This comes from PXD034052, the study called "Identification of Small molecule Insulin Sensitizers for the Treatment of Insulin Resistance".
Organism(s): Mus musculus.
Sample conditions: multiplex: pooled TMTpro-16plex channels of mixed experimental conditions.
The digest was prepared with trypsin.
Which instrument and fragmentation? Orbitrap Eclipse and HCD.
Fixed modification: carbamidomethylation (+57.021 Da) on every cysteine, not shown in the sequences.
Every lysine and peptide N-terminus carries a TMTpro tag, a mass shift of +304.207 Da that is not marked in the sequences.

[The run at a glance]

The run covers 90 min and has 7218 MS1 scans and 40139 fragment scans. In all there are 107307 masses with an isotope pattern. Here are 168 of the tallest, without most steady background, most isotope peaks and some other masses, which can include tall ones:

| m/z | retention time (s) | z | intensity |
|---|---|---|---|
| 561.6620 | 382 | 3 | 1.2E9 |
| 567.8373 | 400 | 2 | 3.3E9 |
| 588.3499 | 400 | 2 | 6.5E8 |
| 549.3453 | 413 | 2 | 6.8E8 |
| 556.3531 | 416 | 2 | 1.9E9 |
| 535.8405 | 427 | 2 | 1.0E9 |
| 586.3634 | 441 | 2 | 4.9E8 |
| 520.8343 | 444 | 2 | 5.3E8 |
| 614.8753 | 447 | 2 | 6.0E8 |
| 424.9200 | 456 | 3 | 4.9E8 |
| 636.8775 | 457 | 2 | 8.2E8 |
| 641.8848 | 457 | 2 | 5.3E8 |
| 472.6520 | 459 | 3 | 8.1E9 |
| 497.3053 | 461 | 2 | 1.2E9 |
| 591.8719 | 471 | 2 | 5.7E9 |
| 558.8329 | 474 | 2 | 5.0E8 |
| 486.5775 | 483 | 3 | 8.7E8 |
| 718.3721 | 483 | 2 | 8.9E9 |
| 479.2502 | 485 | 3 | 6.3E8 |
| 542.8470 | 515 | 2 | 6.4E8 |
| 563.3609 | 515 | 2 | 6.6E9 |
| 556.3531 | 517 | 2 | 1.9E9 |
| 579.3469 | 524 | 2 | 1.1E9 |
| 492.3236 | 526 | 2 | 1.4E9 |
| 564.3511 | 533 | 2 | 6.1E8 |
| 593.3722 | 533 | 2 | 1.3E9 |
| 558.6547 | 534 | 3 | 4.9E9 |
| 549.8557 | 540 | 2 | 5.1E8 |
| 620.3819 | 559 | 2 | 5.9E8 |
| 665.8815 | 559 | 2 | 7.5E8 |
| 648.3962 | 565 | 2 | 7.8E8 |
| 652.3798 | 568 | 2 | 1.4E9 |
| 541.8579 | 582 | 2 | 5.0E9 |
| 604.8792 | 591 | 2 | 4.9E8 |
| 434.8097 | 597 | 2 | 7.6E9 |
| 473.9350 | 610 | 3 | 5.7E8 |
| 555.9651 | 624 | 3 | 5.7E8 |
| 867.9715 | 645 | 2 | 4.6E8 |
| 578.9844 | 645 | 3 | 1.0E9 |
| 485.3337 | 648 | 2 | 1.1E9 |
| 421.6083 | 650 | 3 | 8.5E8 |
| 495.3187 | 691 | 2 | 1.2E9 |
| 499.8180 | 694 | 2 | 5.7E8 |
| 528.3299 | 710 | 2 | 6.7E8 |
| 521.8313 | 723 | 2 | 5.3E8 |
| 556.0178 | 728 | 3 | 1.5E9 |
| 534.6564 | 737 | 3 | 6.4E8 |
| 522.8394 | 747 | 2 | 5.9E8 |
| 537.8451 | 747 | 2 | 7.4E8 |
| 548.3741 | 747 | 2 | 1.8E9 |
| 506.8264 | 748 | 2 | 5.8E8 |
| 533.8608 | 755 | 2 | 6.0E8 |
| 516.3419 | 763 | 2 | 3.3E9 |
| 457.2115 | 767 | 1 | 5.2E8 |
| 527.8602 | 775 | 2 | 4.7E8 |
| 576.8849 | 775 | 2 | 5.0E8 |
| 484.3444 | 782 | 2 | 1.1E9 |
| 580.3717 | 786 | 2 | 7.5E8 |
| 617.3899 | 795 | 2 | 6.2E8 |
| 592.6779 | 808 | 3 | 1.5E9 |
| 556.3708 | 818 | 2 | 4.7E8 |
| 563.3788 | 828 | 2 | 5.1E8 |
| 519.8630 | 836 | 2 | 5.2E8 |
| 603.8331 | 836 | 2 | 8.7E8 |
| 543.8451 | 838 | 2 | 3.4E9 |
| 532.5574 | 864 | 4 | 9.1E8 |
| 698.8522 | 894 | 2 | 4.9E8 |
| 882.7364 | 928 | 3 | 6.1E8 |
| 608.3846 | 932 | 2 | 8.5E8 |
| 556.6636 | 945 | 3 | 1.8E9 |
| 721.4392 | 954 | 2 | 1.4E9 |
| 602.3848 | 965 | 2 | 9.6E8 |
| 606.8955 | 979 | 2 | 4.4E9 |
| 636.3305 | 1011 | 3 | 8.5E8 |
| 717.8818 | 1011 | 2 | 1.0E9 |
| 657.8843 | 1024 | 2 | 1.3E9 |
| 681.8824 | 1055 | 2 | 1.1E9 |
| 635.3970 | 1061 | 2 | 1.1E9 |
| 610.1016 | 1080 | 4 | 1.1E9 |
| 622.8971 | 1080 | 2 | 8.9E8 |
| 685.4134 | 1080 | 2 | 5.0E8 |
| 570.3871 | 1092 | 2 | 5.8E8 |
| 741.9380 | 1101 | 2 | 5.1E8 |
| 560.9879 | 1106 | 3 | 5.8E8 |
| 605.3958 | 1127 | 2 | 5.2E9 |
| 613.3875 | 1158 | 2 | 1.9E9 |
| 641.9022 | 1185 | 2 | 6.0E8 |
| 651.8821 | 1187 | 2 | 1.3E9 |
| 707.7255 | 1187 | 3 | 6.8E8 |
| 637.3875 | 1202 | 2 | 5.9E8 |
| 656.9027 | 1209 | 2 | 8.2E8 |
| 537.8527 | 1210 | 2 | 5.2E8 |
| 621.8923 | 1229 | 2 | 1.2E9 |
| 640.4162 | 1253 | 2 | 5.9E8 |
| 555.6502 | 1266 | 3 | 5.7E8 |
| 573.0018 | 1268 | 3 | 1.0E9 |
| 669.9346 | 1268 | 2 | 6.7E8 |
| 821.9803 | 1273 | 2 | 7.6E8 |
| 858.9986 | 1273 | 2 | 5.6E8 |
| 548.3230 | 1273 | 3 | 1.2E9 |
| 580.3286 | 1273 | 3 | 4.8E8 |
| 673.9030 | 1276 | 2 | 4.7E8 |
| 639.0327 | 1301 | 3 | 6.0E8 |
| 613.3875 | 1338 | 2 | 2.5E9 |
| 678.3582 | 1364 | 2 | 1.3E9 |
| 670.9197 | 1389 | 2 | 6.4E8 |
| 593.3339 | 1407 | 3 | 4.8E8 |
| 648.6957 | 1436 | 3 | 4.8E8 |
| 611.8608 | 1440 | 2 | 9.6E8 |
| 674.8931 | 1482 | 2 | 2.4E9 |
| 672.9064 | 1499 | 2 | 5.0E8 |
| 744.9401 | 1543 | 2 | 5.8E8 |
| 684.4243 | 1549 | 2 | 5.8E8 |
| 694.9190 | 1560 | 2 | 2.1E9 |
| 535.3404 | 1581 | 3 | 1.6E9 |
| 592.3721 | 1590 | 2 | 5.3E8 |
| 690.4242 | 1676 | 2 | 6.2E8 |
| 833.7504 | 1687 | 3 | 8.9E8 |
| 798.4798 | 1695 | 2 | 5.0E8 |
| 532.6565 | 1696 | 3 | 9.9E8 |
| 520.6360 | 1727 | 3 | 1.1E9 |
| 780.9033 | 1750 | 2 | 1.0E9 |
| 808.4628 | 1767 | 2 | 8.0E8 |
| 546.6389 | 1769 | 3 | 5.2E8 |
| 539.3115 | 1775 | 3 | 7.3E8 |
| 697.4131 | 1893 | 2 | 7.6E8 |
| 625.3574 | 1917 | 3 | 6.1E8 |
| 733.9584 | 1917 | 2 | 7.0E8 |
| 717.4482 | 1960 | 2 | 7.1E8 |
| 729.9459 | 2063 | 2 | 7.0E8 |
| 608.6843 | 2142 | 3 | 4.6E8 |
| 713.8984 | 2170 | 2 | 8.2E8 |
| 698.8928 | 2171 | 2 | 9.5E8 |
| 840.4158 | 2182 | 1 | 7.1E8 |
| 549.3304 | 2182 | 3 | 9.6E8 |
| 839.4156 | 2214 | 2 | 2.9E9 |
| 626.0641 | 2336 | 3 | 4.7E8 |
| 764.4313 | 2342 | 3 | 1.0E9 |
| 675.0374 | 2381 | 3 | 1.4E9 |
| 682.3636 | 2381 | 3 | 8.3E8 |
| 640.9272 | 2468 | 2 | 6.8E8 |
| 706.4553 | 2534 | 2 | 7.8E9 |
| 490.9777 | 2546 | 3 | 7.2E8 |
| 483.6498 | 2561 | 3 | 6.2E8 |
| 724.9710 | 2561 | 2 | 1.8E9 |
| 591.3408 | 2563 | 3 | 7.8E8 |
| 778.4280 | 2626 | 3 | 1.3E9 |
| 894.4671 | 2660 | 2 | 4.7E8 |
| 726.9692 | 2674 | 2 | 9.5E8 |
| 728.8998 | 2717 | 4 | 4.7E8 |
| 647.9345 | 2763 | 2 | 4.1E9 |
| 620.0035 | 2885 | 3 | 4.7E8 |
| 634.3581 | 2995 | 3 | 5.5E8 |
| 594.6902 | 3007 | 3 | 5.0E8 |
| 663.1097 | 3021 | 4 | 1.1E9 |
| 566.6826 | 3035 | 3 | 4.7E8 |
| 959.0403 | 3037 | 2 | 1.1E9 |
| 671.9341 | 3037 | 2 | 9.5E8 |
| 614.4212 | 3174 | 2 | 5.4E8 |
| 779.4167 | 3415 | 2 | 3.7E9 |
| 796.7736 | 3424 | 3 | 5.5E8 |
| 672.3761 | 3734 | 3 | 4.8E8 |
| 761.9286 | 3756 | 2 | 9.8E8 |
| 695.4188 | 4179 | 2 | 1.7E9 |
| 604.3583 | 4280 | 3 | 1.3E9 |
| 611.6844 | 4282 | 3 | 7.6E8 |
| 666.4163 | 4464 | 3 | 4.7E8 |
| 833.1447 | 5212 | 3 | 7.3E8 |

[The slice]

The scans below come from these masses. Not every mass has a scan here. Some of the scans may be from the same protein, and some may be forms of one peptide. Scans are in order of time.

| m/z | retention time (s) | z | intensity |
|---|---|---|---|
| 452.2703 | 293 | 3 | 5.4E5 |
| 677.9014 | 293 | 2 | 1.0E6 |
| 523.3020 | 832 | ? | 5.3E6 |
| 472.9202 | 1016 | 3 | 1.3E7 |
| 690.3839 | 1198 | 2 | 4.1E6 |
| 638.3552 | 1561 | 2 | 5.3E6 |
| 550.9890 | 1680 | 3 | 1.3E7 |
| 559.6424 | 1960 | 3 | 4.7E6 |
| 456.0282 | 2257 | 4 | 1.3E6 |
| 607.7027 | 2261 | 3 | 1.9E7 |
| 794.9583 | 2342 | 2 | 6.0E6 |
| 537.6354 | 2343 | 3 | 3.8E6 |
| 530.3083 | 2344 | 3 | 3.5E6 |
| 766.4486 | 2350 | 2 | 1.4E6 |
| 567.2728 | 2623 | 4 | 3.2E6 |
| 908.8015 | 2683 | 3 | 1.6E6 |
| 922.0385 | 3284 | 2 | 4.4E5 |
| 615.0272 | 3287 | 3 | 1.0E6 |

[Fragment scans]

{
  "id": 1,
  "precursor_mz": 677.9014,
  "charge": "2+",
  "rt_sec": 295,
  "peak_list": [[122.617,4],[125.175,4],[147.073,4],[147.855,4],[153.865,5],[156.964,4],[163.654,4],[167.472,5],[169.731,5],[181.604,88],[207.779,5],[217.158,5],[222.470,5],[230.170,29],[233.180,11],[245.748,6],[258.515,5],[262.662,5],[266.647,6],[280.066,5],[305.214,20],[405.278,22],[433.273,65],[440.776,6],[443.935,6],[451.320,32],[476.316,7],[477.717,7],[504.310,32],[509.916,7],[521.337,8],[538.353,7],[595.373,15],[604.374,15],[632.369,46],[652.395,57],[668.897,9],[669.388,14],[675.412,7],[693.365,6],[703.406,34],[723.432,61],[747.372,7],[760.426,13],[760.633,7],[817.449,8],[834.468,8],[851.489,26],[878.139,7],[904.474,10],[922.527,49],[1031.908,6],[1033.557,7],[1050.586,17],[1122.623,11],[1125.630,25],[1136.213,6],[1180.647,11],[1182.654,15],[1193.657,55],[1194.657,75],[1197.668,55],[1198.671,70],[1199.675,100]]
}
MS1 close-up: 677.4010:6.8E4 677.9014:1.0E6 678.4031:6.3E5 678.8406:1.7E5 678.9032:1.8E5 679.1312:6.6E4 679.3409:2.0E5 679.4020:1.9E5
Peak labels:
* 451.320 = y1
* 538.353 = y2
* 595.373 = y3
* 652.395 = y4
* 723.432 = y5
* 851.489 = y6
* 922.527 = y7
* 433.273 = b1
* 504.310 = b2
* 632.369 = b3
* 703.406 = b4
* 760.426 = b5
* 817.449 = b6
* 904.474 = b7
* 834.468 = y6-NH3
* 405.278 = a1
* 476.316 = a2
* 604.374 = a3
* 675.412 = a4
* 668.897 = parent-H2O²⁺
* 669.388 = parent-NH3²⁺
* 305.214 = intact tag
Peptide candidates:
  QAQAGGSK, secure

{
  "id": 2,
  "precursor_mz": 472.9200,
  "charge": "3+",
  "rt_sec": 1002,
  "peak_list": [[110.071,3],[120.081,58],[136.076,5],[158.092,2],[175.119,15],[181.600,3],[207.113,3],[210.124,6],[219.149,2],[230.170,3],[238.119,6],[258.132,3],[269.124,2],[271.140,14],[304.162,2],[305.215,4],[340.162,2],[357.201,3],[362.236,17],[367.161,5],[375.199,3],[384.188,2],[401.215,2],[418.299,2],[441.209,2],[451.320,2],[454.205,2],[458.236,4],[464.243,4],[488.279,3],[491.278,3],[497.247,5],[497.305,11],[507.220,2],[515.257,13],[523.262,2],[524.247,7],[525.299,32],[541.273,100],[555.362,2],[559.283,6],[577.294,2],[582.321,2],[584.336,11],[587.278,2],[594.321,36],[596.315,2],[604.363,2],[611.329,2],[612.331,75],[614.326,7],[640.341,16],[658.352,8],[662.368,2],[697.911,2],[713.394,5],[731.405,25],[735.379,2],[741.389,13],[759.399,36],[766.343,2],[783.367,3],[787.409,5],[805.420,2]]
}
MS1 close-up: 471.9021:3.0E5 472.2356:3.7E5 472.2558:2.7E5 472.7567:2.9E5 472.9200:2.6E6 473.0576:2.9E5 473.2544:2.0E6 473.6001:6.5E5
Peak labels:
* 175.119 = y1
* 304.162 = y2
* 375.199 = y3
* 458.236 = y4
* 559.283 = y5
* 658.352 = y6
* 805.420 = y7
* 362.236 = b1
* 525.299 = b2
* 612.331 = b3
* 759.399 = b4
* 158.092 = y1-NH3
* 441.209 = y4-NH3
* 541.273 = y5-H2O
* 271.140 = y5-H2O²⁺
* 640.341 = y6-H2O
* 787.409 = y7-H2O
* 594.321 = b3-H2O
* 741.389 = b4-H2O
* 497.305 = a2
* 584.336 = a3
* 731.405 = a4
* 120.081 = imm. F
* 136.076 = imm. Y
* 305.215 = intact tag
Peptide candidates:
  GYSFVTT[Dehydrated]AER, favoured
  GYSFVTTAE[Dehydrated]R, outside chance

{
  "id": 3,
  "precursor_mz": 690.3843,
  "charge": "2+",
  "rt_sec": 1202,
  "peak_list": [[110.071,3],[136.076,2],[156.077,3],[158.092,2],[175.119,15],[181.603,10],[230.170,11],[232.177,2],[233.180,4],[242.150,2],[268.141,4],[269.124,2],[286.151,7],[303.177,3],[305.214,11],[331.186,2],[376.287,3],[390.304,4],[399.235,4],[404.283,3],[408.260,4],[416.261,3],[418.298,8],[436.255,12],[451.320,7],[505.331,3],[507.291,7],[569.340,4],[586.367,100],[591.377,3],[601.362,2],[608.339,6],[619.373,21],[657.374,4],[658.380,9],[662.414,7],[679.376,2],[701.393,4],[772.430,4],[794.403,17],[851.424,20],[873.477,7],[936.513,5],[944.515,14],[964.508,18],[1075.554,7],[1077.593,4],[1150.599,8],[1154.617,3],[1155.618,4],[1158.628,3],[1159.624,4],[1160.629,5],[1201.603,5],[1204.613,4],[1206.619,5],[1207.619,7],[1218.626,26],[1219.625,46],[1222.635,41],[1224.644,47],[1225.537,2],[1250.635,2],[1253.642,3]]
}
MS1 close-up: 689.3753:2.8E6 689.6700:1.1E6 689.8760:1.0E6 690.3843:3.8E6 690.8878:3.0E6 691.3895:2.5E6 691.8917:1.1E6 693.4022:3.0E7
Peak labels:
* 175.119 = y1
* 303.177 = y2
* 416.261 = y3
* 586.367 = y5
* 701.393 = y6
* 772.430 = y7
* 873.477 = y8
* 944.515 = y9
* 436.255 = b1
* 507.291 = b2
* 608.339 = b3
* 679.376 = b4
* 794.403 = b5
* 851.424 = b6
* 964.508 = b7
* 1077.593 = b8
* 158.092 = y1-NH3
* 286.151 = y2-NH3
* 399.235 = y3-NH3
* 569.340 = y5-NH3
* 408.260 = a1
* 936.513 = a7
* 242.150 = int. IQ
* 305.214 = intact tag
Peptide candidates:
  MATADGLIQR, secure

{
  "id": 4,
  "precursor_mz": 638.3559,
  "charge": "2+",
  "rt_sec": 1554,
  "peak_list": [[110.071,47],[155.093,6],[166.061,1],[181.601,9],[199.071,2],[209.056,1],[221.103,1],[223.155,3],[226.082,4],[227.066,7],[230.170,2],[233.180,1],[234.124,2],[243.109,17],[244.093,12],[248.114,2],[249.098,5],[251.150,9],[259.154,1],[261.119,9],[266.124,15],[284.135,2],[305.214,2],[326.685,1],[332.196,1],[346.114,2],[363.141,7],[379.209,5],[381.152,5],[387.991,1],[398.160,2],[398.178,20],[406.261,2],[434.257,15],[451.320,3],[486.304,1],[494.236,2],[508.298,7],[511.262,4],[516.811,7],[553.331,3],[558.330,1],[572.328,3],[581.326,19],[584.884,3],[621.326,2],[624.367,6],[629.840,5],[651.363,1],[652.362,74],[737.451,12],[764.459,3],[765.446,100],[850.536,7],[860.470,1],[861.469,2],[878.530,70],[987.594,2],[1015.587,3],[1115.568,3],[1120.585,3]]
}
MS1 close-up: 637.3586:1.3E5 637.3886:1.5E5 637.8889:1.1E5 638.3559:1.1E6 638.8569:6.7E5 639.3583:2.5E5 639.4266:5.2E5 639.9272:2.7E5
Peak labels:
* 261.119 = y2
* 398.178 = y3
* 511.262 = y4
* 434.257 = b1
* 581.326 = b2
* 652.362 = b3
* 765.446 = b4
* 878.530 = b5
* 1015.587 = b6
* 508.298 = b6²⁺
* 572.328 = b7²⁺
* 243.109 = y2-H2O
* 244.093 = y2-NH3
* 381.152 = y3-NH3
* 494.236 = y4-NH3
* 406.261 = a1
* 553.331 = a2
* 624.367 = a3
* 737.451 = a4
* 850.536 = a5
* 987.594 = a6
* 629.840 = parent-NH3²⁺
* 223.155 = int. LH-CO
* 251.150 = int. LH
* 266.124 = int. HQ
* 332.196 = int. FAI
* 379.209 = int. LHQ
* 110.071 = imm. H
* 305.214 = intact tag
Peptide candidates:
  EFAILHQN, secure

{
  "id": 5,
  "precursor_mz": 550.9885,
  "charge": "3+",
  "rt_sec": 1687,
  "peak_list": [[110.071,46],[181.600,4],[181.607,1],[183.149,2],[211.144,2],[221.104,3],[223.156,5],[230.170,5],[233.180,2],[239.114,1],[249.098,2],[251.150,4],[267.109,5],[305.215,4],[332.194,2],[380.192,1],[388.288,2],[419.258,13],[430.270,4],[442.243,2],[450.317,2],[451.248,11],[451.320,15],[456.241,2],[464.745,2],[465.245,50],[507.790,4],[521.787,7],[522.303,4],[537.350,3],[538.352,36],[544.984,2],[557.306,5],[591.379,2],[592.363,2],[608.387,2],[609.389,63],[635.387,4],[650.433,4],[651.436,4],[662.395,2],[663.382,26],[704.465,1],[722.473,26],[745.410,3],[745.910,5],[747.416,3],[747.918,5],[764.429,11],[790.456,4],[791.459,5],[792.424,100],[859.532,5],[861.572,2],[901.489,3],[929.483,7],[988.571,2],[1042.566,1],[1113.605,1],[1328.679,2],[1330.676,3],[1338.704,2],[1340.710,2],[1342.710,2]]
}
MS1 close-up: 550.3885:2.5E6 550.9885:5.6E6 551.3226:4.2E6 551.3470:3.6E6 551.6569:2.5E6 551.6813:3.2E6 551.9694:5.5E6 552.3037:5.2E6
Peak labels:
* 451.320 = y1
* 538.352 = y2
* 609.389 = y3
* 722.473 = y4
* 859.532 = y5
* 430.270 = y5²⁺
* 988.571 = y6
* 419.258 = b1
* 663.382 = b3
* 792.424 = b4
* 929.483 = b5
* 465.245 = b5²⁺
* 1042.566 = b6
* 521.787 = b6²⁺
* 1113.605 = b7
* 557.306 = b7²⁺
* 591.379 = y3-H2O
* 592.363 = y3-NH3
* 704.465 = y4-H2O
* 456.241 = b5-H2O²⁺
* 522.303 = a2
* 635.387 = a3
* 764.429 = a4
* 901.489 = a5
* 544.984 = parent-H2O³⁺
* 223.156 = int. HL-CO
* 239.114 = int. EH-CO
* 249.098 = int. EH-H2O
* 251.150 = int. HL
* 267.109 = int. EH
* 380.192 = int. LEH
* 110.071 = imm. H
* 305.215 = intact tag
Peptide candidates:
  NMLEHLASK, secure

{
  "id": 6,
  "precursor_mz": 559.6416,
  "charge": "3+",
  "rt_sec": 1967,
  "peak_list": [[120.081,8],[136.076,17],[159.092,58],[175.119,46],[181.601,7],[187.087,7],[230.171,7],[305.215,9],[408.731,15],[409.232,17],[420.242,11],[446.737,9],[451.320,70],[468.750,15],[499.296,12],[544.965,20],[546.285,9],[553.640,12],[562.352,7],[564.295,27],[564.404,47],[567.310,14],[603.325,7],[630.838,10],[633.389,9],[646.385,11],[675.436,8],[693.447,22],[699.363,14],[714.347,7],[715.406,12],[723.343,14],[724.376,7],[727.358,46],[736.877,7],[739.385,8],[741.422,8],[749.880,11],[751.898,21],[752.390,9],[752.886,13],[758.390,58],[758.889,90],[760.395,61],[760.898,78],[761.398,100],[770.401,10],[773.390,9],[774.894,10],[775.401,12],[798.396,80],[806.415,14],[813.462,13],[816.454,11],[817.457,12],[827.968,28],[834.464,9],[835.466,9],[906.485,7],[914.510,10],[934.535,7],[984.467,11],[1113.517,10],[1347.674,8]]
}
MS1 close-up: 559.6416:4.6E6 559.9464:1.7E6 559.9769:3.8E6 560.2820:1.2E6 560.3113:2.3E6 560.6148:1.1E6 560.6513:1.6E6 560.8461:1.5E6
Peak labels:
* 451.320 = y1
* 564.404 = y2
* 693.447 = y3
* 420.242 = b1
* 564.295 = b3
* 727.358 = b4
* 798.396 = b5
* 984.467 = b6
* 1113.517 = b7
* 675.436 = y3-H2O
* 546.285 = b3-H2O
* 699.363 = a4
* 770.401 = a5
* 553.640 = parent-H2O³⁺
* 136.076 = imm. Y
* 159.092 = imm. W
* 305.215 = intact tag
Peptide candidates:
  DGSYAWEIK, probable

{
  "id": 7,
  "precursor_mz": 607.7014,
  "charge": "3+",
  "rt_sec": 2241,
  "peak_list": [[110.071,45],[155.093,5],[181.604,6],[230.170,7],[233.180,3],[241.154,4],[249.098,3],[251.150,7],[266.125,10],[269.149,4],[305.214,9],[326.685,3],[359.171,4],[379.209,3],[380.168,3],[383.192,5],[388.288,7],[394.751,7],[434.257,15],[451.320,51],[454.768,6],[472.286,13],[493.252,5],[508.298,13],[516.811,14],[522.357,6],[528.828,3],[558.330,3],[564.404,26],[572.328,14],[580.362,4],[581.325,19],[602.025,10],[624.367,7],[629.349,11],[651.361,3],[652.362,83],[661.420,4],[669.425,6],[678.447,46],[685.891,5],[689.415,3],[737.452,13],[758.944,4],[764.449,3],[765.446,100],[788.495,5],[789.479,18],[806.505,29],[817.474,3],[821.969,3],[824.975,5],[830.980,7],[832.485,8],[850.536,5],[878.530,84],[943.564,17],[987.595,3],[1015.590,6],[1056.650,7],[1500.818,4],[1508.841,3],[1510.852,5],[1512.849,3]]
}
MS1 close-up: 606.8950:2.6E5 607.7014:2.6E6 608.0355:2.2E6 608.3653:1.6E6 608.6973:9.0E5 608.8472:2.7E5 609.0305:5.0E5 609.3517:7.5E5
Against scan 4, this peptide measures about 545.39 Da heavier. Recurring here: scan 4's b1, b2, b3, b4, b5, b6, b6²⁺ and b7²⁺. Moved by the same mass: that scan's y2 to 806.505 (y4 here), y3 to 943.564 (y5 here), y4 to 1056.650 (y6 here).
Peak labels:
* 451.320 = y1
* 564.404 = y2
* 678.447 = y3
* 806.505 = y4
* 943.564 = y5
* 472.286 = y5²⁺
* 1056.650 = y6
* 528.828 = y6²⁺
* 434.257 = b1
* 581.325 = b2
* 652.362 = b3
* 765.446 = b4
* 878.530 = b5
* 1015.590 = b6
* 508.298 = b6²⁺
* 572.328 = b7²⁺
* 629.349 = b8²⁺
* 685.891 = b9²⁺
* 661.420 = y3-NH3
* 788.495 = y4-H2O
* 789.479 = y4-NH3
* 624.367 = a3
* 737.452 = a4
* 850.536 = a5
* 987.595 = a6
* 602.025 = parent-NH3³⁺
* 251.150 = int. LH
* 266.125 = int. HQ
* 379.209 = int. LHQ
* 380.168 = int. HQN
* 493.252 = int. LHQN
* 110.071 = imm. H
* 305.214 = intact tag
Peptide candidates:
  EFAILHQNLK, secure

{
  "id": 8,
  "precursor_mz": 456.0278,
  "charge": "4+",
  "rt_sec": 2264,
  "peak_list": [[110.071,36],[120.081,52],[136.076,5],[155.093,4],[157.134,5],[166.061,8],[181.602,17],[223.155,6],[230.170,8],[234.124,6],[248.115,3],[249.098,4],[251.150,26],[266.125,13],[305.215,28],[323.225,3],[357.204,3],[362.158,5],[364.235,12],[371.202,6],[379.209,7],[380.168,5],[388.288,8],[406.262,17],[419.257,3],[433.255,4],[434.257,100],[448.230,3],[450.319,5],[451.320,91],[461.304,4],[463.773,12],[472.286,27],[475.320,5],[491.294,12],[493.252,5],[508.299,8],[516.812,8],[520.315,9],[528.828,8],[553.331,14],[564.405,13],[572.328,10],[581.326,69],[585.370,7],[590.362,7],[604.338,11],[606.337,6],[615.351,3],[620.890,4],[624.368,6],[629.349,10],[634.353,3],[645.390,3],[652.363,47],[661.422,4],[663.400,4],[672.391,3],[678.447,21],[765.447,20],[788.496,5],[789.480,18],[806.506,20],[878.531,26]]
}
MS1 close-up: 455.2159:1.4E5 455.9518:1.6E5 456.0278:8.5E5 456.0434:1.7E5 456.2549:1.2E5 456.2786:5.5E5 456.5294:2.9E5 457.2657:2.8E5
Same neutral mass as scan 7, at another charge and at about the same time. The peaks in common include that scan's b7²⁺, b8²⁺, y1, y2, y3, y4, y5²⁺ and y6²⁺.
Peak labels:
* 451.320 = y1
* 564.405 = y2
* 678.447 = y3
* 806.506 = y4
* 472.286 = y5²⁺
* 528.828 = y6²⁺
* 585.370 = y7²⁺
* 620.890 = y8²⁺
* 434.257 = b1
* 581.326 = b2
* 652.363 = b3
* 765.447 = b4
* 878.531 = b5
* 508.299 = b6²⁺
* 572.328 = b7²⁺
* 629.349 = b8²⁺
* 661.422 = y3-NH3
* 788.496 = y4-H2O
* 789.480 = y4-NH3
* 463.773 = y5-NH3²⁺
* 520.315 = y6-NH3²⁺
* 634.353 = b3-H2O
* 406.262 = a1
* 553.331 = a2
* 624.368 = a3
* 223.155 = int. LH-CO
* 251.150 = int. LH
* 266.125 = int. HQ
* 364.235 = int. ILH
* 379.209 = int. LHQ
* 380.168 = int. HQN
* 493.252 = int. LHQN
* 110.071 = imm. H
* 120.081 = imm. F
* 305.215 = intact tag
Peptide candidates:
  EFAILHQNLK, secure

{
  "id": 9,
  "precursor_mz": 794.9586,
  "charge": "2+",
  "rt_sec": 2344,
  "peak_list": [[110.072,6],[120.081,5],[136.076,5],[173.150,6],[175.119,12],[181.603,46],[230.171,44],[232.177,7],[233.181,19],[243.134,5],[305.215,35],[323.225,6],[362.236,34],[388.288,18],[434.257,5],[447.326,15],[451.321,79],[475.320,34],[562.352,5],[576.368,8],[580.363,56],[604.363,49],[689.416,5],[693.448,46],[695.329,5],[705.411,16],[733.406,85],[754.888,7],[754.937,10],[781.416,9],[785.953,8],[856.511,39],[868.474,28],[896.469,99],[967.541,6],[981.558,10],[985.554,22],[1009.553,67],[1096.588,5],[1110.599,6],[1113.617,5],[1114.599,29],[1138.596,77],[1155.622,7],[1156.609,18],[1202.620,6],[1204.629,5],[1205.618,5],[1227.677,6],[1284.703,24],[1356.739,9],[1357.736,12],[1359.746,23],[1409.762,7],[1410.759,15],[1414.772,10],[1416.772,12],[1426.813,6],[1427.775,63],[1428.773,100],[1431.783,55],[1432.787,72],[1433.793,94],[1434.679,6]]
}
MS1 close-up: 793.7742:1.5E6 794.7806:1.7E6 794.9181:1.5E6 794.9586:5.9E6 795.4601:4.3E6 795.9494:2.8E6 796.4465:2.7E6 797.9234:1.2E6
Peak labels:
* 451.321 = y1
* 580.363 = y2
* 693.448 = y3
* 856.511 = y4
* 985.554 = y5
* 1114.599 = y6
* 1227.677 = y7
* 362.236 = b1
* 475.320 = b2
* 604.363 = b3
* 733.406 = b4
* 896.469 = b5
* 1009.553 = b6
* 1138.596 = b7
* 562.352 = y2-H2O
* 967.541 = y5-H2O
* 1096.588 = y6-H2O
* 447.326 = a2
* 576.368 = a3
* 705.411 = a4
* 868.474 = a5
* 981.558 = a6
* 1110.599 = a7
* 785.953 = parent-H2O²⁺
* 243.134 = int. LE
* 136.076 = imm. Y
* 305.215 = intact tag
Peptide candidates:
  GLEEYLEK, secure

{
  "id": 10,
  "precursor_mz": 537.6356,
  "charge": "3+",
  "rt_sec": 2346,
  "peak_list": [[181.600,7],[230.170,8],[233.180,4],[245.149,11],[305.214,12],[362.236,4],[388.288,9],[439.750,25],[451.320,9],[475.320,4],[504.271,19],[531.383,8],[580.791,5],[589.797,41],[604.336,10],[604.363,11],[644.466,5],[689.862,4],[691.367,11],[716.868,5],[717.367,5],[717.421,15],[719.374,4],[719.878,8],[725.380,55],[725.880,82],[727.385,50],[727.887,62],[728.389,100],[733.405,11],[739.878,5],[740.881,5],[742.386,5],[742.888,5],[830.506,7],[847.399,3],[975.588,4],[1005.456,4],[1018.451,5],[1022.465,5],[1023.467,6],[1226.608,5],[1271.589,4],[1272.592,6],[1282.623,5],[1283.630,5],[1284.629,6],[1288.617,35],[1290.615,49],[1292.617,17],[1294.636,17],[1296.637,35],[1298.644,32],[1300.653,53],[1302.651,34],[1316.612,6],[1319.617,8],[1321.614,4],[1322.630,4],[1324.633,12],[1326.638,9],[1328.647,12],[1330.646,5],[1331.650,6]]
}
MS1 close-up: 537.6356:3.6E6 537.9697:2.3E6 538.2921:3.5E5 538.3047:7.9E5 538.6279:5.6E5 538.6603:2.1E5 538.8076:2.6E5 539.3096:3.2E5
Peak labels:
* 451.320 = y1
* 439.750 = y4²⁺
* 504.271 = y5²⁺
* 362.236 = b1
* 475.320 = b2
* 604.363 = b3
* 733.405 = b4
* 305.214 = intact tag
Peptide candidates:
  GLEEYLEK + a sodium ion in place of a proton (+21.982 Da) (site open), outside chance

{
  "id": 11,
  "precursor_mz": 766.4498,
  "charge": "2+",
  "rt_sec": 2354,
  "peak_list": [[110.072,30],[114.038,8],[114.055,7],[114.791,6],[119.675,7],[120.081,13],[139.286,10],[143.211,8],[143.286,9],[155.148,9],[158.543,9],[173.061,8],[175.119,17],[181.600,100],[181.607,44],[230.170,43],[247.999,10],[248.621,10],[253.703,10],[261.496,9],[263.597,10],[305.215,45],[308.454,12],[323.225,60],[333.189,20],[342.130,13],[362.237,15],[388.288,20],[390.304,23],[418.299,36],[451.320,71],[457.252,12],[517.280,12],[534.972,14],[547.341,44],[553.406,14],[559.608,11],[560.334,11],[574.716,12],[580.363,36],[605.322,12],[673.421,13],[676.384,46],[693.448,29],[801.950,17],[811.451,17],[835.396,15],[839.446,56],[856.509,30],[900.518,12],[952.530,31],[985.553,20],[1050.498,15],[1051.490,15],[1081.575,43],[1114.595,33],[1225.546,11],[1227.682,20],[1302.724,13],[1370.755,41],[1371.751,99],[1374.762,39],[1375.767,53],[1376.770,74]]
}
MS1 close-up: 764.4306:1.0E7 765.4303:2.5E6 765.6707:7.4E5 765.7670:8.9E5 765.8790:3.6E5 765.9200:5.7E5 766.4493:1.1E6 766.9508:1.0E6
Against scan 9, the neutral mass is about 57.02 Da lighter. The peaks in common include scan 9's y1, y2, y3, y4, y5 and y6. Moved by the same mass: that scan's b2 to 418.299 (b1 here), b3 to 547.341 (b2 here), b4 to 676.384 (b3 here), b5 to 839.446 (b4 here), b6 to 952.530 (b5 here).
Peak labels:
* 451.320 = y1
* 580.363 = y2
* 693.448 = y3
* 856.509 = y4
* 985.553 = y5
* 1114.595 = y6
* 418.299 = b1
* 547.341 = b2
* 676.384 = b3
* 839.446 = b4
* 952.530 = b5
* 1081.575 = b6
* 390.304 = a1
* 811.451 = a4
* 305.215 = intact tag
Peptide candidates:
  LEEYLEK, secure

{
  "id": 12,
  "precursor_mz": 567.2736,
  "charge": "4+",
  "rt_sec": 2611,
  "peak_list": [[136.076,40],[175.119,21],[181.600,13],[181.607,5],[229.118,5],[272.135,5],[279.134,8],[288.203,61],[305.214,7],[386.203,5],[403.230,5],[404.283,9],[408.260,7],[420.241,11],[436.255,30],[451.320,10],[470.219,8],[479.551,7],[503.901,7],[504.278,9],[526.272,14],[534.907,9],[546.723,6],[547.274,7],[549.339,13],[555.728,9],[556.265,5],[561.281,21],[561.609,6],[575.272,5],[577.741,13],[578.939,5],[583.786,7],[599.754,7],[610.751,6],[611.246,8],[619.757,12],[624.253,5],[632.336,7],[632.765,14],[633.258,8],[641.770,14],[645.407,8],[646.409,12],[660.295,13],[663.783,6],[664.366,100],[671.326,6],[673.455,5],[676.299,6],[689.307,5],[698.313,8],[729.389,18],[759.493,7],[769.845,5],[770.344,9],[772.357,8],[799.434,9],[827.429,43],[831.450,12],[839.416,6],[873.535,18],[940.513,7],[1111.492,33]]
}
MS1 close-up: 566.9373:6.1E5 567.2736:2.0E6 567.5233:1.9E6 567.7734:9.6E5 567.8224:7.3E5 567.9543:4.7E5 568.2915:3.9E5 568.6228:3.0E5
Peak labels:
* 175.119 = y1
* 288.203 = y2
* 403.230 = y3
* 504.278 = y4
* 632.336 = y5
* 729.389 = y6
* 599.754 = y11²⁺
* 663.783 = y12²⁺
* 436.255 = b1
* 549.339 = b2
* 664.366 = b3
* 827.429 = b4
* 940.513 = b5
* 386.203 = y3-NH3
* 408.260 = a1
* 799.434 = a4
* 229.118 = int. LD
* 136.076 = imm. Y
* 305.214 = intact tag
Peptide candidates:
  MLDYLQGSGETPQTDIR and a calcium ion in place of two protons (+37.947 Da), position not fixed by the fragments, probable

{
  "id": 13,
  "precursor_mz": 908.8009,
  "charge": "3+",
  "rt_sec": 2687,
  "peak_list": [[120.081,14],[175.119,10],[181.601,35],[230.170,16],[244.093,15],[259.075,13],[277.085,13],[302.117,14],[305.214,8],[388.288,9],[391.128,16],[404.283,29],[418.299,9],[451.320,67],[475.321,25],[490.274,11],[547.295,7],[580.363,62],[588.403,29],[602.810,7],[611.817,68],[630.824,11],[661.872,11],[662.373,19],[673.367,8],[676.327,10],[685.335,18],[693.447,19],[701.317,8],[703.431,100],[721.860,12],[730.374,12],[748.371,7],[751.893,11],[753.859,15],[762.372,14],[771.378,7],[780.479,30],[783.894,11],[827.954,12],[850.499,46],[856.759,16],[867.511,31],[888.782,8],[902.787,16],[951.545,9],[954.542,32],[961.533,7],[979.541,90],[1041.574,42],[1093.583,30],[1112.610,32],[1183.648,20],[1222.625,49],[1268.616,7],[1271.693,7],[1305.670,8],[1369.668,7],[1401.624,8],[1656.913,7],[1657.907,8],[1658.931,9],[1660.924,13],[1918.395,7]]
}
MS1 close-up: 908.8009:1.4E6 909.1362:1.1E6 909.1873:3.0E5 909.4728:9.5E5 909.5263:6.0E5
Peak labels:
* 451.320 = y1
* 580.363 = y2
* 693.447 = y3
* 780.479 = y4
* 867.511 = y5
* 954.542 = y6
* 1041.574 = y7
* 1112.610 = y8
* 1183.648 = y9
* 751.893 = y12²⁺
* 404.283 = b1
* 475.321 = b2
* 588.403 = b3
* 703.431 = b4
* 850.499 = b5
* 979.541 = b6
* 1093.583 = b7
* 1222.625 = b8
* 1369.668 = b9
* 961.533 = b6-H2O
* 1305.670 = b9-CH4SO
* 951.545 = a6
* 244.093 = int. EN
* 259.075 = int. EM[Oxidation]-H2O
* 277.085 = int. EM[Oxidation]
* 391.128 = int. NEM[Oxidation]
* 120.081 = imm. F
* 305.214 = intact tag
Peptide candidates:
  VALDFENEM[Oxidation]ATAASSSSLEK, secure

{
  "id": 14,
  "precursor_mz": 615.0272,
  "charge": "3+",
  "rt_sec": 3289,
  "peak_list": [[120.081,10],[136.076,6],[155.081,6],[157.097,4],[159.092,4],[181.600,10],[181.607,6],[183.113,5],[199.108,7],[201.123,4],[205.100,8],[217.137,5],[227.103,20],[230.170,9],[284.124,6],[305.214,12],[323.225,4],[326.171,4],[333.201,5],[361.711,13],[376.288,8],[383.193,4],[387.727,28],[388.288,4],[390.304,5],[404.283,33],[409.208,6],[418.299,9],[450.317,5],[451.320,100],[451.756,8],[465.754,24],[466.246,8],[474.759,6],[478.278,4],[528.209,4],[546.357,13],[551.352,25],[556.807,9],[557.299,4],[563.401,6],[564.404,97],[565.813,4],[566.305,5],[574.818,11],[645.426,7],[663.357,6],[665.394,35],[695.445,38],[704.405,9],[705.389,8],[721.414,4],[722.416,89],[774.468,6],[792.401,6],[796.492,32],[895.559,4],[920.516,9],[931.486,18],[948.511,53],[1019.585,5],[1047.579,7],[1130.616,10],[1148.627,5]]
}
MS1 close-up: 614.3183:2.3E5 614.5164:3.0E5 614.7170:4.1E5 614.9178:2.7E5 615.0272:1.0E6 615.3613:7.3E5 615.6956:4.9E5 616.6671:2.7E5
Peak labels:
* 451.320 = y1
* 564.404 = y2
* 695.445 = y3
* 796.492 = y4
* 895.559 = y5
* 404.283 = b1
* 551.352 = b2
* 665.394 = b3
* 722.416 = b4
* 948.511 = b6
* 1047.579 = b7
* 1148.627 = b8
* 704.405 = b4-H2O
* 705.389 = b4-NH3
* 931.486 = b6-NH3
* 1130.616 = b8-H2O
* 376.288 = a1
* 920.516 = a6
* 1019.585 = a7
* 155.081 = int. GP
* 183.113 = int. VT-H2O
* 199.108 = int. PE-CO
* 201.123 = int. VT
* 227.103 = int. PE
* 284.124 = int. GPE
* 326.171 = int. PEV
* 383.193 = int. GPEV
* 120.081 = imm. F
* 305.214 = intact tag
Peptide candidates:
  VFNGPEVTMLK, secure

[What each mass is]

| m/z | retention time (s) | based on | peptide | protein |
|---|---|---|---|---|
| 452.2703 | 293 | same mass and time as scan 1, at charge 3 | QAQAGGSK | Zc3h15 |
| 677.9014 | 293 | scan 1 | QAQAGGSK | Zc3h15 |
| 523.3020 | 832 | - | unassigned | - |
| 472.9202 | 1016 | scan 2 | GYSFVTT[Dehydrated]AER (site uncertain) | Actc1 (or a close relative) |
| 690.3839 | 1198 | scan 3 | MATADGLIQR | Ganab |
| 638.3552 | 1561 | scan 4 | EFAILHQN | Snx27 |
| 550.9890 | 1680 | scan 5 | NMLEHLASK | Ganab |
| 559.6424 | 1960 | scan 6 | DGSYAWEIK | - |
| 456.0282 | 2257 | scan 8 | EFAILHQNLK | Snx27 |
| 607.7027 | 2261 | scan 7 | EFAILHQNLK | Snx27 |
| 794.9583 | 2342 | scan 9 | GLEEYLEK | Snx27 |
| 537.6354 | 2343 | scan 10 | GLEEYLEK + a sodium ion in place of a proton (+21.982 Da) (site open) (only a guess) | Snx27, if the peptide is right |
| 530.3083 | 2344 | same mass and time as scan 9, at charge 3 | GLEEYLEK | Snx27 |
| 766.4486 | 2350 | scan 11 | LEEYLEK | Snx27 |
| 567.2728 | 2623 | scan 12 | MLDYLQGSGETPQTDIR with a calcium ion in place of two protons (+37.947 Da); the site is not settled | Ganab |
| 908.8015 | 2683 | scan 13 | VALDFENEM[Oxidation]ATAASSSSLEK | Actc1 (or a close relative) |
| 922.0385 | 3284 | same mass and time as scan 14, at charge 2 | VFNGPEVTMLK | Ganab |
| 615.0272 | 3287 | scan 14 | VFNGPEVTMLK | Ganab |

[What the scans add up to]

- Scans 2 and 13: 2 peptides of Actin, alpha cardiac muscle 1 (Actc1, P68033). These scans cover residues 199-208 and 221-240 of its 377 residues. Each could also come from a close relative.
- Scans 3, 5, 12 and 14: 4 peptides of Neutral alpha-glucosidase AB (Ganab, Q8BHN3). These scans cover residues 338-354, 451-459, 548-558 and 581-590 of its 944 residues.
- Scans 4, 7, 8, 9 and 11: 4 peptides of Sorting nexin-27 (Snx27, Q3UHD6). These scans cover residues 197-206 and 236-243 of its 539 residues. Scan 10 may belong here too.